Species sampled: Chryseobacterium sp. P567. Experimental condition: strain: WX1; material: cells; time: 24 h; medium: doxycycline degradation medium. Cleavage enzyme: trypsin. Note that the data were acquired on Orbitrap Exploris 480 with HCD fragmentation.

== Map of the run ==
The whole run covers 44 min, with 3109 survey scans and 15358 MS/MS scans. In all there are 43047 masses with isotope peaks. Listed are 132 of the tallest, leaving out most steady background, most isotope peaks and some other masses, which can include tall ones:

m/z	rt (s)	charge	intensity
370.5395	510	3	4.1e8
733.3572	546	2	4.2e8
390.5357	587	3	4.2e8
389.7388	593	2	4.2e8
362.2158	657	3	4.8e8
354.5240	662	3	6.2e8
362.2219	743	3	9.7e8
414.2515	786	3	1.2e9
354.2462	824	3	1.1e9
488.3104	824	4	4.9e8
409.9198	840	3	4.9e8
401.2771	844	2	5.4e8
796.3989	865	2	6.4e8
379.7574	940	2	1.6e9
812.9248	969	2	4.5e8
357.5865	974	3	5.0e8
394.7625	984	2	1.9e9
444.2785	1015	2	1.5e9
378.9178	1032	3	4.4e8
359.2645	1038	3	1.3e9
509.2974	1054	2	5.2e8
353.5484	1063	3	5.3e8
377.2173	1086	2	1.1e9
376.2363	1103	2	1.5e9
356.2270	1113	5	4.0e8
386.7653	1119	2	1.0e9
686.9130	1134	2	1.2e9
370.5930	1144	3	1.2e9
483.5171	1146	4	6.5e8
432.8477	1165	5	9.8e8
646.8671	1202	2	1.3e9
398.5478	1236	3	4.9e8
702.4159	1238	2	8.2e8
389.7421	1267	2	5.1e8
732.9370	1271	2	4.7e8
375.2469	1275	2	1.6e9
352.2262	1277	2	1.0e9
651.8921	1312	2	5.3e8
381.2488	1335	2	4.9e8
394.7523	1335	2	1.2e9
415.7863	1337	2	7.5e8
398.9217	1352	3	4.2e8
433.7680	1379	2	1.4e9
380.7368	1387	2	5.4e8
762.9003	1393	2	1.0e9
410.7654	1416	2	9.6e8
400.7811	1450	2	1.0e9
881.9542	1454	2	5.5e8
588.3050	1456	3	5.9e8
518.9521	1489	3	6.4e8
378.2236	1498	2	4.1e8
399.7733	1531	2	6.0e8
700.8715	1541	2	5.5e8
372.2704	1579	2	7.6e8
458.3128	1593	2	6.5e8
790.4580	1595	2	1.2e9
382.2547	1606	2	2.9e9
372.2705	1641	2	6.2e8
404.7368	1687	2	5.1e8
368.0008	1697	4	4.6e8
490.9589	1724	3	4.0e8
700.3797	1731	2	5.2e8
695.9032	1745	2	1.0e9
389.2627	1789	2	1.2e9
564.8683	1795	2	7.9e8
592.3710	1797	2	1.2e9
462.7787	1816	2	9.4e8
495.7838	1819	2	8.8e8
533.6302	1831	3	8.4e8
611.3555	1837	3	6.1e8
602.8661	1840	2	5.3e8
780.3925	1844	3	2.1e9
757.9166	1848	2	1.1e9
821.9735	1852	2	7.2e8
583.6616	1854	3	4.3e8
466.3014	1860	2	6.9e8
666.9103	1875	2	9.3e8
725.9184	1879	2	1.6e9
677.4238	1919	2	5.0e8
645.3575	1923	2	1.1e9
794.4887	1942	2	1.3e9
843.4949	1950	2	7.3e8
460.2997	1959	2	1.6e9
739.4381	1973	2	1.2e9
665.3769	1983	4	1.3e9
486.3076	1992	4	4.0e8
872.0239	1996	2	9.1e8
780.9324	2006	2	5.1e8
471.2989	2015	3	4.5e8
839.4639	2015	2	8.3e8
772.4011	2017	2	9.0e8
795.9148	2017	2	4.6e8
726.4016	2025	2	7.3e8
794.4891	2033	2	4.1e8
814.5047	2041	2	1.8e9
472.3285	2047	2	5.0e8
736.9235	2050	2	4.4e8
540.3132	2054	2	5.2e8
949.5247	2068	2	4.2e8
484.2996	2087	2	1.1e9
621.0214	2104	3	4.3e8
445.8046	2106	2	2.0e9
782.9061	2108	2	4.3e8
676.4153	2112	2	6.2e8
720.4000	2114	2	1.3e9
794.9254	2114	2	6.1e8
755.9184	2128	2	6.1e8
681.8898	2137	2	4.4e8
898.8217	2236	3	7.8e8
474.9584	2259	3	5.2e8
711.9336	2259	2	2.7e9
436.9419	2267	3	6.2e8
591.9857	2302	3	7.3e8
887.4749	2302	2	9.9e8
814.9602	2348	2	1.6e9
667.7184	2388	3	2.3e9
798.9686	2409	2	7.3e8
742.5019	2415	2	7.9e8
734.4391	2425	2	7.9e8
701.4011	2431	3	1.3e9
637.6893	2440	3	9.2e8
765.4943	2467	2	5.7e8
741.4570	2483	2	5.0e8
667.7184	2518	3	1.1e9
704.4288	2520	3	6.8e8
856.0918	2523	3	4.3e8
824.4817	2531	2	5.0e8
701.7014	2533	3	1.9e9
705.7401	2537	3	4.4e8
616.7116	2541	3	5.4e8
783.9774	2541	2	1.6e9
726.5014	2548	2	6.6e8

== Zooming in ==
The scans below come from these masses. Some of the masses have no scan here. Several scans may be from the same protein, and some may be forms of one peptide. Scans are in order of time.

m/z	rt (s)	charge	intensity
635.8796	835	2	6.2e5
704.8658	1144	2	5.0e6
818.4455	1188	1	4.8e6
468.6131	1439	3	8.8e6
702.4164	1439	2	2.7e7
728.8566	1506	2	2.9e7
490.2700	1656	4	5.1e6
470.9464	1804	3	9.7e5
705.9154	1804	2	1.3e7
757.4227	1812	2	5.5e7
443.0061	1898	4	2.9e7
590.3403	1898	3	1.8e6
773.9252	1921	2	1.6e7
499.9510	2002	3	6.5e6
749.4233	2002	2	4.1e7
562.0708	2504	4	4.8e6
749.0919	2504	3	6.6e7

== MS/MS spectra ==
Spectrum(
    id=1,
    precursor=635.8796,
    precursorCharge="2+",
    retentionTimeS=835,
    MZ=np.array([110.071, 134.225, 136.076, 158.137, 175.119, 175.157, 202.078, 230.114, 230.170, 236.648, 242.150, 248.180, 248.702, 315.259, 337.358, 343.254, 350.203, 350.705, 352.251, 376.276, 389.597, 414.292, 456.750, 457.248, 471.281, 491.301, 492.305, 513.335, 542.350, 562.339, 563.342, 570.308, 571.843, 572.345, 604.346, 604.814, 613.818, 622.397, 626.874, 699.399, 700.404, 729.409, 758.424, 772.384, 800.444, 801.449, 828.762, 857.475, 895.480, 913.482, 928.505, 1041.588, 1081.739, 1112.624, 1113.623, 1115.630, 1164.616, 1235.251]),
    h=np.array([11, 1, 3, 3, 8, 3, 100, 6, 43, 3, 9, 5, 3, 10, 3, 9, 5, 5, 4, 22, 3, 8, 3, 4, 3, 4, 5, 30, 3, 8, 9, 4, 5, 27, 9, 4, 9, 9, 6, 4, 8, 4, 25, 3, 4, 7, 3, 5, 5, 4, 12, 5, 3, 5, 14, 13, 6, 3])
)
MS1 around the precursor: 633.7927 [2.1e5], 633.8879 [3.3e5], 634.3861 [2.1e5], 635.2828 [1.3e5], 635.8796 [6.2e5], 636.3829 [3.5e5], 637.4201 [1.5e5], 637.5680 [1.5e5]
Peaks accounted for:
y1+: 376.28
y2+: 513.34
y4+: 729.41
y5+: 857.48
y6+: 928.51
b1+: 343.25
b2+: 414.29
b3+: 542.35
b5+: 758.42
b6+: 895.48
a1+: 315.26
prec-H2O++: 626.87
H immonium: 110.07
intact tag: 230.17
Possible sequences: {"[+229.1629]-IAQTDHK[+229.1629]": "50%", "another sequence or form": "50%"}

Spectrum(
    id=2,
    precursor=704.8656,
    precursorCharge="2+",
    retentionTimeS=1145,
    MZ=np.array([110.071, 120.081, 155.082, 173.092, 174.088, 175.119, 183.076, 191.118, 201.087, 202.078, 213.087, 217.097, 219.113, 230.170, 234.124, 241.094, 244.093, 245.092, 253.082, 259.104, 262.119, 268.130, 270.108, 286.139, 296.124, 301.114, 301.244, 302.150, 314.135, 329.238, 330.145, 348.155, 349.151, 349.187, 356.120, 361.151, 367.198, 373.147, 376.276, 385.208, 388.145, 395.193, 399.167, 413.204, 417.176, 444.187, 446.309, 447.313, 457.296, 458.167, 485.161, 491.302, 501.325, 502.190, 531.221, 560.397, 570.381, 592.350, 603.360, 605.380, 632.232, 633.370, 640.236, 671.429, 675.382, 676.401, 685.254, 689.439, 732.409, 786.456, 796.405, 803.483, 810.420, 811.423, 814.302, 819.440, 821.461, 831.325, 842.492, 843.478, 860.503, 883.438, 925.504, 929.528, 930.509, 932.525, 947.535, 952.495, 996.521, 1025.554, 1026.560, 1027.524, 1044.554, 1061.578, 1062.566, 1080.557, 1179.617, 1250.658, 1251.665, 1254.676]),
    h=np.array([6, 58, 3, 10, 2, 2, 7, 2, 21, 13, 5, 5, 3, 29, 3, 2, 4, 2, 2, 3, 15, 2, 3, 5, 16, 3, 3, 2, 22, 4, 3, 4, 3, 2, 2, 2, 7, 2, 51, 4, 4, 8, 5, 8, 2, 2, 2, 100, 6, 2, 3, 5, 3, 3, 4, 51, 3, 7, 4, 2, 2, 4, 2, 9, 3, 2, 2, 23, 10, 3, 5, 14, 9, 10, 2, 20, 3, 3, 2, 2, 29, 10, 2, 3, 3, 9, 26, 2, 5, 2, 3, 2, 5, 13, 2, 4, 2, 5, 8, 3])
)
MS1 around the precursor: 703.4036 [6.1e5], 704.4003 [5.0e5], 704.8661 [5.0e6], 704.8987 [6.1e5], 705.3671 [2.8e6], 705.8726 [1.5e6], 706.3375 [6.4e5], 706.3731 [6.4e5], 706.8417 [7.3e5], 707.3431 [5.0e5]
Peaks accounted for:
y1+: 376.28
y2+: 447.31
y3+: 560.40
y4+: 689.44
y5+: 803.48
y6+: 860.50
y7+: 947.54
y8+: 1061.58
b2+: 201.09
b3+: 348.16
y4-H2O+: 671.43
y5-NH3+: 786.46
y6-H2O+: 842.49
y6-NH3+: 843.48
y7-H2O+: 929.53
y7-NH3+: 930.51
y8-NH3+: 1044.55
b2-H2O+: 183.08
b3-H2O+: 330.15
b4-H2O+: 444.19
b5-H2O+: 531.22
b8-H2O+: 831.33
a2+: 173.09
int. AF-CO: 191.12
int. AF: 219.11
int. FN-CO: 234.12
int. NSG-H2O: 241.09
int. NE: 244.09
int. NSG: 259.10
int. FN: 262.12
int. GNE: 301.11
int. FNS: 349.15
int. NSGN: 373.15
int. SGNE: 388.15
F immonium: 120.08
intact tag: 230.17
Possible sequences: {"EAFNSGNEIAK[+229.1629]": "99%"}

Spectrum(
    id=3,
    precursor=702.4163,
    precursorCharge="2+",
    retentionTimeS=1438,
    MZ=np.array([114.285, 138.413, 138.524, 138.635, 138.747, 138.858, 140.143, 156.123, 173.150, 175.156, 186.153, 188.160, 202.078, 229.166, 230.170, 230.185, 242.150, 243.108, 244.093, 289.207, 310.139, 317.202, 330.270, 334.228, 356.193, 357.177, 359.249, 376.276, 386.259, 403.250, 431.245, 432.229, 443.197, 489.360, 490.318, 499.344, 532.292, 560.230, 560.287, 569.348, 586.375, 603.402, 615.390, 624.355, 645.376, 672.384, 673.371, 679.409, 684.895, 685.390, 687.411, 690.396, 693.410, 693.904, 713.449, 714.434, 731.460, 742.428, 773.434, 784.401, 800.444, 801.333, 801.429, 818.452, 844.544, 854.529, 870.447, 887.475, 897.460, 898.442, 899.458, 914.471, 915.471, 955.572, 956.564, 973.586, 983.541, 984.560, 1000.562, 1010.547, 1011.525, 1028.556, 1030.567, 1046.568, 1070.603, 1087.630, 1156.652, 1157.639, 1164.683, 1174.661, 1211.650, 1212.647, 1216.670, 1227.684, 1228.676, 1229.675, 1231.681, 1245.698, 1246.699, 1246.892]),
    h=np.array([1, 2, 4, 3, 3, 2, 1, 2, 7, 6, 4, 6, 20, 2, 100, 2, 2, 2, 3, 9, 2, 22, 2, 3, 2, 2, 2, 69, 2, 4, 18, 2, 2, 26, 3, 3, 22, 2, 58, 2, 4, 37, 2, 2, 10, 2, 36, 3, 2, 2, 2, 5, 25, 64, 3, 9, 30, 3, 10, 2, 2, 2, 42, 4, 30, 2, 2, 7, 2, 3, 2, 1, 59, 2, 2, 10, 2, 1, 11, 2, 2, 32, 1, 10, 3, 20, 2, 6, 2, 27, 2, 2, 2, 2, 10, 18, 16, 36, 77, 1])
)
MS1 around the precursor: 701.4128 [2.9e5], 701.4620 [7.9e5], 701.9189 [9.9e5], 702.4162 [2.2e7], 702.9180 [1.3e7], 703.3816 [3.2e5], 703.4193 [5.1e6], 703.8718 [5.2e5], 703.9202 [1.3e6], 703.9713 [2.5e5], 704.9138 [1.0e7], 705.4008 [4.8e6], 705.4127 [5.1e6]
Peaks accounted for:
y1+: 376.28
y2+: 489.36
y3+: 603.40
y4+: 731.46
y5+: 844.54
y6+: 973.59
y7+: 1087.63
b1+: 317.20
b2+: 431.25
b3+: 560.29
b4+: 673.37
b5+: 801.43
b6+: 915.47
b7+: 1028.56
y1-NH3+: 359.25
y3-NH3+: 586.38
y4-H2O+: 713.45
y4-NH3+: 714.43
y6-H2O+: 955.57
y6-NH3+: 956.56
y7-NH3+: 1070.60
b5-NH3+: 784.40
b6-H2O+: 897.46
b6-NH3+: 898.44
b7-H2O+: 1010.55
b7-NH3+: 1011.53
a1+: 289.21
a2+: 403.25
a3+: 532.29
a4+: 645.38
a5+: 773.43
a6+: 887.48
a7+: 1000.56
prec-H2O++: 693.41
prec-NH3++: 693.90
int. LQ: 242.15
int. QN: 243.11
int. NE: 244.09
int. LQN: 356.19
int. NEL: 357.18
intact tag: 230.17
Possible sequences: {"[+229.1629]-SNELQNIK[+229.1629]": "99%"}

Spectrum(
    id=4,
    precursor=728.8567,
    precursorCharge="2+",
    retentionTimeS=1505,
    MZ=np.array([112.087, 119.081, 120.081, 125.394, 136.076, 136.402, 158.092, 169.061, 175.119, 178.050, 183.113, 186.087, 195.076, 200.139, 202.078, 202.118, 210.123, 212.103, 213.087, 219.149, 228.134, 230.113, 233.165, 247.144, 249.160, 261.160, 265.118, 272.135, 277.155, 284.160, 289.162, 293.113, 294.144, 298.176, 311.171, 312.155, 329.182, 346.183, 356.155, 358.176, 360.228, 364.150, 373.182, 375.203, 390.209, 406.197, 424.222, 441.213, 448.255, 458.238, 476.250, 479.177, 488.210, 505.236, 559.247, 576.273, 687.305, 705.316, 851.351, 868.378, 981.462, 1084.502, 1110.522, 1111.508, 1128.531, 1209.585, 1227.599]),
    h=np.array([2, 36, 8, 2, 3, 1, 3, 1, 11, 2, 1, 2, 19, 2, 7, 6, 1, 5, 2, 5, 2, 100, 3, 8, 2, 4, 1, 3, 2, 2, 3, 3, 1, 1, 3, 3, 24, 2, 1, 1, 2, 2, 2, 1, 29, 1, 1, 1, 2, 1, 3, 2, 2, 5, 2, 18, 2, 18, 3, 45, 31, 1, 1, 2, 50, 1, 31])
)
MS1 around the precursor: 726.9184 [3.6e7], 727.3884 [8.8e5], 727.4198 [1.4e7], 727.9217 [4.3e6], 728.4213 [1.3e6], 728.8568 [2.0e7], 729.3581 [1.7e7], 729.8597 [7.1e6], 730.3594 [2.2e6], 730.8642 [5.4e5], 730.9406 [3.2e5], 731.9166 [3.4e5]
Peaks accounted for:
y1+: 175.12
y2+: 289.16
y3+: 390.21
y4+: 505.24
y5+: 576.27
y6+: 705.32
y7+: 868.38
y8+: 981.46
y9+: 1128.53
y10+: 1227.60
b2+: 230.11
b3+: 329.18
b4+: 476.25
y1-NH3+: 158.09
y2-NH3+: 272.14
y3-NH3+: 373.18
y4-NH3+: 488.21
y5-NH3+: 559.25
y6-H2O+: 687.31
y7-NH3+: 851.35
y9-H2O+: 1110.52
y9-NH3+: 1111.51
y10-H2O+: 1209.59
b2-H2O+: 212.10
b2-NH3+: 213.09
b3-H2O+: 311.17
b3-NH3+: 312.16
b4-H2O+: 458.24
a2+: 202.12
a4+: 448.26
int. QV-CO: 200.14
int. VF-CO: 219.15
int. QV: 228.13
int. FL-CO: 233.17
int. VF: 247.14
int. LY-CO: 249.16
int. FL: 261.16
int. YE-CO: 265.12
int. LY: 277.16
int. YE: 293.11
int. VFL: 360.23
int. YEA: 364.15
int. QVF: 375.20
int. LYE: 406.20
int. FLY: 424.22
int. YEAD: 479.18
R-NH3 immonium: 112.09
F immonium: 120.08
Y immonium: 136.08
Possible sequences: {"TQVFLYEADTNR": "99%"}

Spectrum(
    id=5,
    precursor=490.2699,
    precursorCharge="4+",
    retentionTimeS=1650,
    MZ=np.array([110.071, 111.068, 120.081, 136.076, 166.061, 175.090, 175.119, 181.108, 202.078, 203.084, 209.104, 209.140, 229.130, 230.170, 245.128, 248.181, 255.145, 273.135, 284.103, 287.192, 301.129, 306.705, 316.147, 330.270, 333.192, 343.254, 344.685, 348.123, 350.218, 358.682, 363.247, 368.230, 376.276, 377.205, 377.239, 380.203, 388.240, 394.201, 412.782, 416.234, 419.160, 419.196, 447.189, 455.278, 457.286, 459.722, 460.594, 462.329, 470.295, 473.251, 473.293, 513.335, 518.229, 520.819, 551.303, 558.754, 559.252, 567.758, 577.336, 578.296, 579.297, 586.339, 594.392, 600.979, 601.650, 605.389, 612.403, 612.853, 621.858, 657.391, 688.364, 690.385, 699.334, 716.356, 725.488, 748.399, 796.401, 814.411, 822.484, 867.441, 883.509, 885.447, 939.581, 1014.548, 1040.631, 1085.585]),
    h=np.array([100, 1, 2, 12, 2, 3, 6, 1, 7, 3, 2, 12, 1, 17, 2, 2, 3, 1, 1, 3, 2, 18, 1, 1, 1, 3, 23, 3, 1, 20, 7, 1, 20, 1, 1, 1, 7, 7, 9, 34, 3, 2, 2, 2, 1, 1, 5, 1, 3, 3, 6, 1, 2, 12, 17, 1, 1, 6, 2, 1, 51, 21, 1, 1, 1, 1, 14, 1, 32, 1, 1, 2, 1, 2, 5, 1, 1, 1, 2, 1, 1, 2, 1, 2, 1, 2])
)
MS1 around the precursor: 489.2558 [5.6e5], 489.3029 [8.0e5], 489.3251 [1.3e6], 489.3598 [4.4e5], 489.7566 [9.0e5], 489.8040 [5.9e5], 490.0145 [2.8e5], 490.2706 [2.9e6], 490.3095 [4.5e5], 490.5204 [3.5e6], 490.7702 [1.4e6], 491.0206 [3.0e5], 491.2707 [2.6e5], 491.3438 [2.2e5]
Peaks accounted for:
y3+: 612.40
y3++: 306.71
y4+: 725.49
y4++: 363.25
y5++: 412.78
y6+: 939.58
y6++: 470.30
y7+: 1040.63
y7++: 520.82
y8++: 586.34
y9++: 621.86
y10++: 690.39
y10+++: 460.59
b1+: 287.19
b2+: 416.23
b3+: 579.30
b4+: 716.36
b4++: 358.68
b5++: 394.20
b6++: 459.72
b8++: 567.76
y3-H2O+: 594.39
y8-H2O++: 577.34
y9-H2O++: 612.85
b8-H2O++: 558.75
a2+: 388.24
a3+: 551.30
a4+: 688.36
int. AM-CO: 175.09
int. HA-CO: 181.11
int. AM: 203.08
int. HA: 209.10
int. YH-CO: 273.14
int. YH: 301.13
int. MTD: 348.12
int. VIH: 350.22
int. AMTD: 419.16
int. MTDV: 447.19
H immonium: 110.07
Y immonium: 136.08
intact tag: 230.17
b8-H2O++ 13C: 559.25
Possible sequences: {"[+229.1629]-GEYHAMTDVIHK[+229.1629]V": "99%"}

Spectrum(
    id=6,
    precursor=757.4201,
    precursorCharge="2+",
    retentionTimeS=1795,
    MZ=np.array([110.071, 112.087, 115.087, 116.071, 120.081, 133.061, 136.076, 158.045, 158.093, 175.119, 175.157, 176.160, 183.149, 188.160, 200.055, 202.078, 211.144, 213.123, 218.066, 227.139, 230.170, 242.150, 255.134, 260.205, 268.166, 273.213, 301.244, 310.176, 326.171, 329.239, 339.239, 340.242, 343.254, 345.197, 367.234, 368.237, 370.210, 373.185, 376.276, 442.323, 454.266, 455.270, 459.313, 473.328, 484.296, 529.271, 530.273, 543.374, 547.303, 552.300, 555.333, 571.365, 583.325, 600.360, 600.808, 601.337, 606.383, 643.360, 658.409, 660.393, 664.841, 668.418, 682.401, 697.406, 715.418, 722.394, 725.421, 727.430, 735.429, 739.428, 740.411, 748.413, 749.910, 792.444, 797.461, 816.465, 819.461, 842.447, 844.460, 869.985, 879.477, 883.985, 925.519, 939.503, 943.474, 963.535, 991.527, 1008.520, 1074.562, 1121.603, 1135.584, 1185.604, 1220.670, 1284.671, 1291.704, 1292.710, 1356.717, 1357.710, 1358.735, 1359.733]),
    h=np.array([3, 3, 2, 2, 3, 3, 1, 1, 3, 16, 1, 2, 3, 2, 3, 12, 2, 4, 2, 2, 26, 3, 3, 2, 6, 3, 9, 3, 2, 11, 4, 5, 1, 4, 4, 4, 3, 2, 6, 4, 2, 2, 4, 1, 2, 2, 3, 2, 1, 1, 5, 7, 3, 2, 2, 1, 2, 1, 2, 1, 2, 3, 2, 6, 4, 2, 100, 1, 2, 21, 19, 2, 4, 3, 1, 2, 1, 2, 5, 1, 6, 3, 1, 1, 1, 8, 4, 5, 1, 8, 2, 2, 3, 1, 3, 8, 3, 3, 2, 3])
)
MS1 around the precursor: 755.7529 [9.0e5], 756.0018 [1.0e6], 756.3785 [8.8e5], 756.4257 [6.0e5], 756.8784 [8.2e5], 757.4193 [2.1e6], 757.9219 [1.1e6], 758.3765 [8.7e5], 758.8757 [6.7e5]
Peaks accounted for:
y1+: 376.28
y6+: 943.47
y8+: 1185.60
b1+: 329.24
b2+: 442.32
b3+: 571.37
b5+: 715.42
b6+: 844.46
b7+: 991.53
y2-CH4SO+: 459.31
y3-CH4SO+: 606.38
y4-CH4SO+: 735.43
y5-CH4SO+: 792.44
y6-CH4SO+: 879.48
y7-CH4SO+: 1008.52
y8-CH4SO+: 1121.60
b5-H2O+: 697.41
b8-CH4SO+: 1074.56
a1+: 301.24
a3+: 543.37
a6+: 816.47
a7+: 963.54
prec-CH4SO++: 725.42
prec-H2O++: 748.41
F immonium: 120.08
intact tag: 230.17
Possible sequences: {"[+229.1629]-VLESGEFM[+15.9949]K[+229.1629]": "90%"}

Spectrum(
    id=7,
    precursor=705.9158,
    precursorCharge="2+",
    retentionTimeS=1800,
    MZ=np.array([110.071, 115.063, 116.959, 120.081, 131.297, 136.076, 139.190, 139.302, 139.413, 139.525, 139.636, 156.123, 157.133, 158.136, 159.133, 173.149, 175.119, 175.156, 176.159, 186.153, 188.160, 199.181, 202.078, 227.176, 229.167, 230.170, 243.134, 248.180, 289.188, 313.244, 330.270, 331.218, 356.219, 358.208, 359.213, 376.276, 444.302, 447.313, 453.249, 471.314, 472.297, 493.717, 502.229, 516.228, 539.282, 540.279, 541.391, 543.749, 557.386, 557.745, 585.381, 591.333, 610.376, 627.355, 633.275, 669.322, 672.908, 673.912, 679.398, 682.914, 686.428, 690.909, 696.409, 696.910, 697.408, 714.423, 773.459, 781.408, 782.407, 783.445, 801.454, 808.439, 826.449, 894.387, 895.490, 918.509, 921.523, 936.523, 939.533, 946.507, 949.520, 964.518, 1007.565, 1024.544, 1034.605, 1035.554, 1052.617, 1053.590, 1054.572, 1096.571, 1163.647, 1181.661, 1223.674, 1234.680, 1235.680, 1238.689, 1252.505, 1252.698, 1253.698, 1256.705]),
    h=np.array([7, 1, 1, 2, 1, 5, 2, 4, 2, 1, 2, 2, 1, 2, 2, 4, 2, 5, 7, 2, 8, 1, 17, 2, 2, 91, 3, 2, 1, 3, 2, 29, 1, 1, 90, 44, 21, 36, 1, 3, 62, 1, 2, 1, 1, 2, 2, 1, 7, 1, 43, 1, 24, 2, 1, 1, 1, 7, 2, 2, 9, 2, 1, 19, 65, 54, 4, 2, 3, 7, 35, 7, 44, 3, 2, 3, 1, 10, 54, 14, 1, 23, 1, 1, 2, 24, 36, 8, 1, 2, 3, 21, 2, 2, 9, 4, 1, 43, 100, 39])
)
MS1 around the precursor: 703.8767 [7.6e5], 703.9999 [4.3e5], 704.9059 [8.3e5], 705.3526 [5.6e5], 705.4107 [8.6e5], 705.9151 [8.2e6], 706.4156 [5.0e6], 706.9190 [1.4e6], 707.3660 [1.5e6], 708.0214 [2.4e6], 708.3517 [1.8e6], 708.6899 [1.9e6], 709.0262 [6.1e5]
Peaks accounted for:
y1+: 376.28
y2+: 447.31
y3+: 610.38
y4+: 697.41
y5+: 826.45
y6+: 939.53
y7+: 1052.62
b1+: 359.21
b2+: 472.30
b3+: 585.38
b4+: 714.42
b5+: 801.45
b6+: 964.52
b7+: 1035.55
y4-H2O+: 679.40
y5-H2O+: 808.44
y6-H2O+: 921.52
y7-H2O+: 1034.61
b4-H2O+: 696.41
b5-H2O+: 783.45
b6-H2O+: 946.51
a1+: 331.22
a2+: 444.30
a3+: 557.39
a4+: 686.43
a5+: 773.46
a6+: 936.52
a7+: 1007.57
prec-H2O++: 696.91
int. IL-CO: 199.18
int. IL: 227.18
int. LE: 243.13
int. ILE: 356.22
Y immonium: 136.08
intact tag: 230.17
Possible sequences: {"[+229.1629]-EILESYAK[+229.1629]": "99%"}

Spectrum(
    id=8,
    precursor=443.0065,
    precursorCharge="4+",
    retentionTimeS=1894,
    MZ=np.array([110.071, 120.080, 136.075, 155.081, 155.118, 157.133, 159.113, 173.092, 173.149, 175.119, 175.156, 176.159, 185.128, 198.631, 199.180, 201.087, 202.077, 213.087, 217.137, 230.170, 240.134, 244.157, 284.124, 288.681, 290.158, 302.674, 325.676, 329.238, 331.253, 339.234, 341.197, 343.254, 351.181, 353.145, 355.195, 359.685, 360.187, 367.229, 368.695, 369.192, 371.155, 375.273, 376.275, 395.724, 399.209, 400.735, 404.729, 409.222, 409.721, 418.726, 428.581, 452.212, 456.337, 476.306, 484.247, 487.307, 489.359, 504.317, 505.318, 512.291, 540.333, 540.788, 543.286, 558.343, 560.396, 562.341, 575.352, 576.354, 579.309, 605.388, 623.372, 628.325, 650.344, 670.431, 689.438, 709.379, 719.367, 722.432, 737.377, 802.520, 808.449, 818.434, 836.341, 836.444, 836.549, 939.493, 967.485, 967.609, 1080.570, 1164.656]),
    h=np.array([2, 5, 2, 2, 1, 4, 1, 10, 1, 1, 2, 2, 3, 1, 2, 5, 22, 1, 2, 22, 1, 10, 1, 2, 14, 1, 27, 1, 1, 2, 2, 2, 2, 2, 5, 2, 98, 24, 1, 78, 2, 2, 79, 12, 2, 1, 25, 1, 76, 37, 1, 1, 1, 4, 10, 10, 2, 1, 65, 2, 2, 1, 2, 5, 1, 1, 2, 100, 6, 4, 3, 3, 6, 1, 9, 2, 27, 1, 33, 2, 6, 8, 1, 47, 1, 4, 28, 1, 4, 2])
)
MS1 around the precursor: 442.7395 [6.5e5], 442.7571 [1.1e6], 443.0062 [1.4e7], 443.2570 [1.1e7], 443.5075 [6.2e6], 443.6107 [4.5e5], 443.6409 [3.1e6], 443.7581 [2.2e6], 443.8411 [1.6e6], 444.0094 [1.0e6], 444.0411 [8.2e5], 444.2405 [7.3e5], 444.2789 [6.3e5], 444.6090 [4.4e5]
Peaks accounted for:
y1+: 376.28
y2+: 505.32
y3+: 576.35
y3++: 288.68
y4+: 689.44
y5+: 802.52
b1+: 367.23
b3+: 579.31
b3++: 290.16
b4+: 650.34
b4++: 325.68
b5+: 737.38
b5++: 369.19
b6+: 836.44
b6++: 418.73
b7+: 967.49
b7++: 484.25
b8+: 1080.57
b8++: 540.79
y2-H2O+: 487.31
y2-H2O++: 244.16
y3-H2O+: 558.34
b5-H2O+: 719.37
b5-H2O++: 360.19
b6-H2O+: 818.43
b6-H2O++: 409.72
a1+: 339.23
a5+: 709.38
a6+: 808.45
a7+: 939.49
int. IA-CO: 157.13
int. AE-CO: 173.09
int. IA: 185.13
int. AE: 201.09
int. PD: 213.09
int. PDA: 284.12
int. PDAS: 371.16
H immonium: 110.07
intact tag: 230.17
Possible sequences: {"[+229.1629]-HPDASVMLIAEK[+229.1629]": "99%"}

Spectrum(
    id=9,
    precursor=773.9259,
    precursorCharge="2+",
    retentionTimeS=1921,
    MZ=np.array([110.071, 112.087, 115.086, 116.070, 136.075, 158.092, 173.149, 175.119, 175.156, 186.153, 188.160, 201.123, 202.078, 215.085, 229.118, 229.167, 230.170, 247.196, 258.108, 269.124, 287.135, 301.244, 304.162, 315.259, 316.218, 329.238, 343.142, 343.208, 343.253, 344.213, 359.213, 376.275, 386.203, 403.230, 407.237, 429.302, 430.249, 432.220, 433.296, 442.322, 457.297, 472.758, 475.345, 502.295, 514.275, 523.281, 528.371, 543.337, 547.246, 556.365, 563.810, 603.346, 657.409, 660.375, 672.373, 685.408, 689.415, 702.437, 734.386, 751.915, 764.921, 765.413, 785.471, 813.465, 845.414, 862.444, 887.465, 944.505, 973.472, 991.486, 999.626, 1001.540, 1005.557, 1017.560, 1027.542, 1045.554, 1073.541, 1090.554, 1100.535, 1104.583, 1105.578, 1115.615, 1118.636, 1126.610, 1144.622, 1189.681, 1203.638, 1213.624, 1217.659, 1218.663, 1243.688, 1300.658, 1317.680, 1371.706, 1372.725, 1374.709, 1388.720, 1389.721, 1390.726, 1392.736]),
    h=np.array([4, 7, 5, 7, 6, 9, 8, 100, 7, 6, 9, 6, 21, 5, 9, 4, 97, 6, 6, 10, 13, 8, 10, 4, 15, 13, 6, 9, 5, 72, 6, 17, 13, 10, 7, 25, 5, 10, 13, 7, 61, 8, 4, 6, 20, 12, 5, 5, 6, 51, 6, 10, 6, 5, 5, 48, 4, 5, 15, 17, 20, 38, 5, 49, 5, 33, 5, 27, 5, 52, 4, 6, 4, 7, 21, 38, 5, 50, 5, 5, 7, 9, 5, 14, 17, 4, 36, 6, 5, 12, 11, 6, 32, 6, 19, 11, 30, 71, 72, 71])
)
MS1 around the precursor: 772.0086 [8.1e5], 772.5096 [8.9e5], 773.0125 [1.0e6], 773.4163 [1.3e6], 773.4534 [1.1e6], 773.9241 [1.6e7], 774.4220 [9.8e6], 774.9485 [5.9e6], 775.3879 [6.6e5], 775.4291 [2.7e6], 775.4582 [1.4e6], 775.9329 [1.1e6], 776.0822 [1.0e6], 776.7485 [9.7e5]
Peaks accounted for:
y1+: 175.12
y2+: 304.16
y3+: 403.23
y4+: 502.30
y5+: 603.35
y6+: 734.39
y7+: 862.44
y8+: 991.49
y9+: 1090.55
y10+: 1203.64
b1+: 344.21
b2+: 457.30
b3+: 556.37
b4+: 685.41
b5+: 813.47
b6+: 944.51
b7+: 1045.55
b8+: 1144.62
b9+: 1243.69
b10+: 1372.73
y1-NH3+: 158.09
y2-NH3+: 287.14
y3-NH3+: 386.20
y7-NH3+: 845.41
y8-H2O+: 973.47
b7-H2O+: 1027.54
b8-H2O+: 1126.61
a1+: 316.22
a2+: 429.30
a3+: 528.37
a4+: 657.41
a5+: 785.47
a7+: 1017.56
prec-H2O++: 764.92
prec-NH3++: 765.41
int. TV: 201.12
int. VE: 229.12
int. EQ: 258.11
R-NH3 immonium: 112.09
intact tag: 230.17
Possible sequences: {"[+229.1629]-NLVEQMTVVER": "99%"}

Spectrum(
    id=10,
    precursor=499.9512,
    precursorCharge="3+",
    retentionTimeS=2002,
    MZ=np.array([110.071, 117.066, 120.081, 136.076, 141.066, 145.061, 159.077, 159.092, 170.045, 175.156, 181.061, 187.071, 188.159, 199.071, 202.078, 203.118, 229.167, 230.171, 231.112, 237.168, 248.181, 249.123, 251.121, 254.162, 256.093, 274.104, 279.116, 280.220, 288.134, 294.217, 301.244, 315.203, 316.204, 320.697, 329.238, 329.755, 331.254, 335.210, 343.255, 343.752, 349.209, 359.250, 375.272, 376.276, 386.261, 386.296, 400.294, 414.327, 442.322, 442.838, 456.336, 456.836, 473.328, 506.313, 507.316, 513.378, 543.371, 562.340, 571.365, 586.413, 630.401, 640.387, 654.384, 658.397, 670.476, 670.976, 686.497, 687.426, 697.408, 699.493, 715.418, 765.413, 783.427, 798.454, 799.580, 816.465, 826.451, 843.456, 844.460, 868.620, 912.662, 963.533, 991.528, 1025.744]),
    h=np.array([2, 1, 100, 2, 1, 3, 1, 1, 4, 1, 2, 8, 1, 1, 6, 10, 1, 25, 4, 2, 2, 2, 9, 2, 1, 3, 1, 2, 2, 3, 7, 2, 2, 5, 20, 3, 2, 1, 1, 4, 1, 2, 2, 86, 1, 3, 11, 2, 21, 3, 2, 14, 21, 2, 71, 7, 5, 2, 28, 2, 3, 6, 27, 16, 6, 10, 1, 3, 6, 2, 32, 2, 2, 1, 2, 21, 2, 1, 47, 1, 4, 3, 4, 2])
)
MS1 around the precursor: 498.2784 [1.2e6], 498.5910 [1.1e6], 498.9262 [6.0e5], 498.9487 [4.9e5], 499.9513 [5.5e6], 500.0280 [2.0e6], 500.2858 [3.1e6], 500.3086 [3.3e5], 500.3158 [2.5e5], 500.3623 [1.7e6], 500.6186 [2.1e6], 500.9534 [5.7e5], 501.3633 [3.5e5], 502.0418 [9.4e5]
Relative to scan 6, this peptide measures about 15.99 Da lighter. Shared peaks include that scan's b1+, b2+, b3+, b5+, b6+, b7+ and y1+.
Peaks accounted for:
y1+: 376.28
y2+: 507.32
y2++: 254.16
y3+: 654.38
y4+: 783.43
b1+: 329.24
b2+: 442.32
b3+: 571.37
b4+: 658.40
b5+: 715.42
b6+: 844.46
b7+: 991.53
y1-NH3+: 359.25
y4-H2O+: 765.41
b4-H2O+: 640.39
b5-H2O+: 697.41
b6-H2O+: 826.45
a1+: 301.24
a2+: 414.33
a3+: 543.37
a4+: 630.40
a5+: 687.43
a6+: 816.47
a7+: 963.53
int. SG-CO: 117.07
int. SG: 145.06
int. GE-CO: 159.08
int. GE: 187.07
int. FM-CO: 251.12
int. ESG-H2O: 256.09
int. ESG: 274.10
int. FM: 279.12
F immonium: 120.08
intact tag: 230.17
Possible sequences: {"[+229.1629]-VLESGEFMK[+229.1629]": "99%"}

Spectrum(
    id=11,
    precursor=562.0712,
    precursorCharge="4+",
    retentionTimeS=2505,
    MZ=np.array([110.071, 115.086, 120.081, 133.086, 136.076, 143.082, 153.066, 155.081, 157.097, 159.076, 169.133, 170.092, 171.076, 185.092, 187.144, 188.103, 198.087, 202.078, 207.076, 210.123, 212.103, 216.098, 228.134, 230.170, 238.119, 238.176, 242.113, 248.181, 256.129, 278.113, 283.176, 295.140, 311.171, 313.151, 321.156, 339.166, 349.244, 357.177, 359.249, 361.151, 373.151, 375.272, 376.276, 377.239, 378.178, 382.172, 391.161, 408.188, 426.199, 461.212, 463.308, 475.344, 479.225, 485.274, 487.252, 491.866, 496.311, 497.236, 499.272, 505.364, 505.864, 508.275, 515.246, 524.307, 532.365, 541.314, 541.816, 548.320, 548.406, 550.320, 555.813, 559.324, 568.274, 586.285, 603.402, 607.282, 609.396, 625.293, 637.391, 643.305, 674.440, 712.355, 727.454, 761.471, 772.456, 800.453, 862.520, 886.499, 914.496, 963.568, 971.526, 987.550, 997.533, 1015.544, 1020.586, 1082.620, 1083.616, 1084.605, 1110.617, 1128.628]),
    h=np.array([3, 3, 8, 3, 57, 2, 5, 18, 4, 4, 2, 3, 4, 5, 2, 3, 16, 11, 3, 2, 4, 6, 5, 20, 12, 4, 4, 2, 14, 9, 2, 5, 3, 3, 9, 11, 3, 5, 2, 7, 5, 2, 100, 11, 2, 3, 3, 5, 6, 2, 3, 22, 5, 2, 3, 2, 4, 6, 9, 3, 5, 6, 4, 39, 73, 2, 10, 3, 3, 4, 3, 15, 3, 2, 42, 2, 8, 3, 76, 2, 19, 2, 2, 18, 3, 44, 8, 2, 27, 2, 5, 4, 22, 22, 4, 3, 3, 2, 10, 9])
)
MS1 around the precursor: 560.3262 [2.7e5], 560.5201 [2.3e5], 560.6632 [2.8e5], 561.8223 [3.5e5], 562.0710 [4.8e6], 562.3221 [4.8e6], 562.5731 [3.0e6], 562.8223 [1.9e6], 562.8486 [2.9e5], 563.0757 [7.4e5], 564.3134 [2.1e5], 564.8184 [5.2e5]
Peaks accounted for:
y1+: 376.28
y2+: 475.34
y2++: 238.18
y3+: 532.37
y4+: 603.40
y5+: 674.44
y6+: 761.47
y7+: 862.52
y8+: 963.57
y9+: 1020.59
y10++: 559.32
b1+: 377.24
b2+: 524.31
b3+: 637.39
b4+: 800.45
b5+: 914.50
b6+: 1015.54
b7+: 1128.63
y1-NH3+: 359.25
y10-H2O++: 550.32
b6-H2O+: 997.53
b7-H2O+: 1110.62
a1+: 349.24
a2+: 496.31
a3+: 609.40
a4+: 772.46
a5+: 886.50
a6+: 987.55
int. AA-CO: 115.09
int. AA: 143.08
int. PG: 155.08
int. GV: 157.10
int. GT: 159.08
int. NT-CO: 188.10
int. NT-H2O: 198.09
int. NT: 216.10
int. AGV: 228.13
int. PGT-H2O: 238.12
int. PGT: 256.13
int. YN: 278.11
int. PGTT: 357.18
int. PGTTSA: 515.25
F immonium: 120.08
Y immonium: 136.08
intact tag: 230.17
Possible sequences: {"[+229.1629]-FFIYNTLPGTTSAAGVK[+229.1629]": "99%"}

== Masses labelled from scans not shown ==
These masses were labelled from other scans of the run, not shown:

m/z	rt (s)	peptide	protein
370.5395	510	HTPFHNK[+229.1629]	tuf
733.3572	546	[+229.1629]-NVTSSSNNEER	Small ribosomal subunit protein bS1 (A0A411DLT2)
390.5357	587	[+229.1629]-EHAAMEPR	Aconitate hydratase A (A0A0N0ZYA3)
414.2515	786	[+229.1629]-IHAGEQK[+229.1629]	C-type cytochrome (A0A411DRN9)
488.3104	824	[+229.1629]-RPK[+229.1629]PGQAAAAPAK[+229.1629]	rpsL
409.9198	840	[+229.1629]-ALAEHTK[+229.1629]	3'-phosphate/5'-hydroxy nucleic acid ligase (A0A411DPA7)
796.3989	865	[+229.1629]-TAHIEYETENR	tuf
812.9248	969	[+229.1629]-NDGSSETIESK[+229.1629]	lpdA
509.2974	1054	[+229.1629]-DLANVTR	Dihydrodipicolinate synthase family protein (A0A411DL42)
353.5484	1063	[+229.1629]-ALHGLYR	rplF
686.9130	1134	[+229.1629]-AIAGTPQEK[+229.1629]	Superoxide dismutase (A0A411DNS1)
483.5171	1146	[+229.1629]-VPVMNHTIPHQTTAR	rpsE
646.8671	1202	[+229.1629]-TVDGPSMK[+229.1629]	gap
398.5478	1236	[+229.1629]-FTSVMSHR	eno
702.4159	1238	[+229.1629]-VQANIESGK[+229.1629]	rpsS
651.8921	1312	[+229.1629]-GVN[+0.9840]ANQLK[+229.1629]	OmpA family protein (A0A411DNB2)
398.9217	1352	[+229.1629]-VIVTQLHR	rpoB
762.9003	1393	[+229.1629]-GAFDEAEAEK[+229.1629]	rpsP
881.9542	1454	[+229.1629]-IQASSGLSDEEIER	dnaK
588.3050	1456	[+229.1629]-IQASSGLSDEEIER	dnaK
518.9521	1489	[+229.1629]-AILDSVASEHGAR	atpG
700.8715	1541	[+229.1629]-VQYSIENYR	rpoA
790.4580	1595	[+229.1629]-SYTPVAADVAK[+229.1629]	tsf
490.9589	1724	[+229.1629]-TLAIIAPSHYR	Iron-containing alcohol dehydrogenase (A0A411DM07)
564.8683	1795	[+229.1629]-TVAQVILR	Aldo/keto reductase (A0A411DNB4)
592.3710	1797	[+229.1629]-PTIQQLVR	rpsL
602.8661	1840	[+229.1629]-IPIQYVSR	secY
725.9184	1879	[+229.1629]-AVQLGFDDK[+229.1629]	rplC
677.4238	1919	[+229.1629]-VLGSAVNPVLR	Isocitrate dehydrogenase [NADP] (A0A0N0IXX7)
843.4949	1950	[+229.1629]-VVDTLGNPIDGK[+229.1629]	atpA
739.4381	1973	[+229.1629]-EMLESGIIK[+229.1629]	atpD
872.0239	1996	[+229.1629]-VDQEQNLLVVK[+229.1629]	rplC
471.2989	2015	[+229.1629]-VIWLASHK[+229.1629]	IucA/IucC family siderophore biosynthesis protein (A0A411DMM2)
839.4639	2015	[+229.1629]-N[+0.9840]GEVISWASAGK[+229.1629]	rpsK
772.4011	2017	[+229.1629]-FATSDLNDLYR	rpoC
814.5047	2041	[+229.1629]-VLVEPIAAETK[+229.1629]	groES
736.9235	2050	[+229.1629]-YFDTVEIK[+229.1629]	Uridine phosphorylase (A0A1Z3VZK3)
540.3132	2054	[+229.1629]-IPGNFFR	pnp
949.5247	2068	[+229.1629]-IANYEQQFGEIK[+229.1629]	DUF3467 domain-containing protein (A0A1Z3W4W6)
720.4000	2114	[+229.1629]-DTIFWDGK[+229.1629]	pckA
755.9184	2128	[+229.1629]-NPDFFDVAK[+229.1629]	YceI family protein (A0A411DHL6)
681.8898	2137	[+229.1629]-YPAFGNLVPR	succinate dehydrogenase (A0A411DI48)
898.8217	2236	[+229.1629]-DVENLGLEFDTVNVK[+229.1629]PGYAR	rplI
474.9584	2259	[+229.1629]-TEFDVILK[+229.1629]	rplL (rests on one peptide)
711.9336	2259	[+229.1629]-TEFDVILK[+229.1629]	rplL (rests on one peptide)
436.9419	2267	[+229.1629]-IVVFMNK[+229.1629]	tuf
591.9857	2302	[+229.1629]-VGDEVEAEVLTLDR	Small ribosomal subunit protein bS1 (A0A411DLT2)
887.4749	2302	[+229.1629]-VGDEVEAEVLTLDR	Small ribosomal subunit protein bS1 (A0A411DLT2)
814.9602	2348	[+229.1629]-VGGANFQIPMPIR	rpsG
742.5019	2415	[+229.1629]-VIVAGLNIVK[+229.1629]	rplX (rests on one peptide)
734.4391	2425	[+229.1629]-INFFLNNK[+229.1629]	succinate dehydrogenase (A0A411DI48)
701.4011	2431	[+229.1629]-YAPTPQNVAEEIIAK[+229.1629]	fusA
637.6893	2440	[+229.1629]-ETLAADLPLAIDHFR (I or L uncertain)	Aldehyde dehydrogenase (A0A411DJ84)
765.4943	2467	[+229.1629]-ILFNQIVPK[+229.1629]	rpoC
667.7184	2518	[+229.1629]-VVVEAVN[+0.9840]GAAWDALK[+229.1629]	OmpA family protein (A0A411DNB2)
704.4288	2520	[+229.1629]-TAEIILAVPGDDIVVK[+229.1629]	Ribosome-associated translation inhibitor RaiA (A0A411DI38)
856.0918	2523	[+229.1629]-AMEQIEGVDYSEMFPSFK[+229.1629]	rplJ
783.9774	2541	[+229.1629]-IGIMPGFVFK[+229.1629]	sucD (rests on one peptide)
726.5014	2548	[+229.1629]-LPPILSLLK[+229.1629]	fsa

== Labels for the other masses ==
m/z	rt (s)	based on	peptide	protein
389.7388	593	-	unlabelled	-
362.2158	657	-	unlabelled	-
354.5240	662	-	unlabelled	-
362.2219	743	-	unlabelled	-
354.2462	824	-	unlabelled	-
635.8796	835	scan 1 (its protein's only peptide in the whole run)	[+229.1629]-IAQTDHK[+229.1629] (only a guess)	Thioredoxin (A0AAD1DVM4), if the peptide is right (rests on one peptide)
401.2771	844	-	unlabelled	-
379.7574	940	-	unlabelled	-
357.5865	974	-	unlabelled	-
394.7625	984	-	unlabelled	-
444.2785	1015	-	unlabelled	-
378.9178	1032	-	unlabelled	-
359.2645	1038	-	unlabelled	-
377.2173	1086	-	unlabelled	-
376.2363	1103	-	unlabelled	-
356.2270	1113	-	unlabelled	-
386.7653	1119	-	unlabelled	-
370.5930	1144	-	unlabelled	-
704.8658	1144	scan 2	EAFNSGNEIAK[+229.1629]	Bifunctional aconitate hydratase 2/2-methylisocitrate dehydratase (A0A411DP37)
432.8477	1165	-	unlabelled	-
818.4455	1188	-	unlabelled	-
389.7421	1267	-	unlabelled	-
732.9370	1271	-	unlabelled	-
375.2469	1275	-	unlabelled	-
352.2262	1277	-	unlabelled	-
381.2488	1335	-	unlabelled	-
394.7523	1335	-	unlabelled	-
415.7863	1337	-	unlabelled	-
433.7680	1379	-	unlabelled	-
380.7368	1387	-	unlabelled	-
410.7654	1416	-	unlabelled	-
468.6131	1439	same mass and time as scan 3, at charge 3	[+229.1629]-SNELQNIK[+229.1629]	Sigma-54-dependent Fis family transcriptional regulator (A0A411DP93)
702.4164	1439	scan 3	[+229.1629]-SNELQNIK[+229.1629]	Sigma-54-dependent Fis family transcriptional regulator (A0A411DP93)
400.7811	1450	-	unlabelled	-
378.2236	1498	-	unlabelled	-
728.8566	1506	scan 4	TQVFLYEADTNR	Bifunctional aconitate hydratase 2/2-methylisocitrate dehydratase (A0A411DP37)
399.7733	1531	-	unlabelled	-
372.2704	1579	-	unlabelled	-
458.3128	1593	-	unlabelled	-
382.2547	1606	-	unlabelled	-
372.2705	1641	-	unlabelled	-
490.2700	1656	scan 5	[+229.1629]-GEYHAMTDVIHK[+229.1629]V	Bifunctional aconitate hydratase 2/2-methylisocitrate dehydratase (A0A411DP37)
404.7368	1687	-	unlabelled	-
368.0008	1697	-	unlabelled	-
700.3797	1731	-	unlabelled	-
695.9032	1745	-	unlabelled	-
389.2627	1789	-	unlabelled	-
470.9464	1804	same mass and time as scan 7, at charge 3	[+229.1629]-EILESYAK[+229.1629]	Bifunctional aconitate hydratase 2/2-methylisocitrate dehydratase (A0A411DP37)
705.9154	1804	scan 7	[+229.1629]-EILESYAK[+229.1629]	Bifunctional aconitate hydratase 2/2-methylisocitrate dehydratase (A0A411DP37)
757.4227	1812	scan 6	[+229.1629]-VLESGEFM[+15.9949]K[+229.1629]	Sigma-54-dependent Fis family transcriptional regulator (A0A411DP93)
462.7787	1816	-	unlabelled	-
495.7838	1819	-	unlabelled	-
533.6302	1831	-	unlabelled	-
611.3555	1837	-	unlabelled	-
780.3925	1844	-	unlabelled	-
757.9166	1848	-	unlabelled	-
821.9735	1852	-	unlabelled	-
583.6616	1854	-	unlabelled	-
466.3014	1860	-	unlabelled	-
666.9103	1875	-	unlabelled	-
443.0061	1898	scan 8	[+229.1629]-HPDASVMLIAEK[+229.1629]	Bifunctional aconitate hydratase 2/2-methylisocitrate dehydratase (A0A411DP37)
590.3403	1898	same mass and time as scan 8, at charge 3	[+229.1629]-HPDASVMLIAEK[+229.1629]	Bifunctional aconitate hydratase 2/2-methylisocitrate dehydratase (A0A411DP37)
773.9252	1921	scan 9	[+229.1629]-NLVEQMTVVER	Sigma-54-dependent Fis family transcriptional regulator (A0A411DP93)
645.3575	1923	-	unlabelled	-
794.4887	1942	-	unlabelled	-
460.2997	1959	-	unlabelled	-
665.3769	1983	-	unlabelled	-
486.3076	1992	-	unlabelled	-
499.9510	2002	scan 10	[+229.1629]-VLESGEFMK[+229.1629]	Sigma-54-dependent Fis family transcriptional regulator (A0A411DP93)
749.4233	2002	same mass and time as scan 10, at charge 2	[+229.1629]-VLESGEFMK[+229.1629]	Sigma-54-dependent Fis family transcriptional regulator (A0A411DP93)
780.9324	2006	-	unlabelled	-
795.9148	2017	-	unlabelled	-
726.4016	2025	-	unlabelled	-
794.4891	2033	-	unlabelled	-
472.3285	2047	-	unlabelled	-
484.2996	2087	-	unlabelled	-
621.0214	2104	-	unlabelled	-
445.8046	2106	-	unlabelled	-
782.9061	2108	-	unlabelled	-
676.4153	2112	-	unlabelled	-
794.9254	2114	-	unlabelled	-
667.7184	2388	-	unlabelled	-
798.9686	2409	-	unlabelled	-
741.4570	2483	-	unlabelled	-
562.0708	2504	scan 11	[+229.1629]-FFIYNTLPGTTSAAGVK[+229.1629]	Bifunctional aconitate hydratase 2/2-methylisocitrate dehydratase (A0A411DP37)
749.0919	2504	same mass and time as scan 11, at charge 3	[+229.1629]-FFIYNTLPGTTSAAGVK[+229.1629]	Bifunctional aconitate hydratase 2/2-methylisocitrate dehydratase (A0A411DP37)
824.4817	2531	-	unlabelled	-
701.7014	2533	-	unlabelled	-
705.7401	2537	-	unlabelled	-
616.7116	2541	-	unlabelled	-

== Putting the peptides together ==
- Scans 2, 4, 5, 7, 8 and 11: 6 peptides of Bifunctional aconitate hydratase 2/2-methylisocitrate dehydratase (EU348_13130, A0A411DP37, Chryseobacterium indologenes). These scans cover residues 51-67, 126-137, 140-158, 224-235 and 506-518 of its 927 residues.
- Scans 3, 6, 9 and 10: 3 peptides of Sigma-54-dependent Fis family transcriptional regulator (EU348_13635, A0A411DP93, Chryseobacterium indologenes). These scans cover residues 2-9, 129-137 and 236-246 of its 429 residues.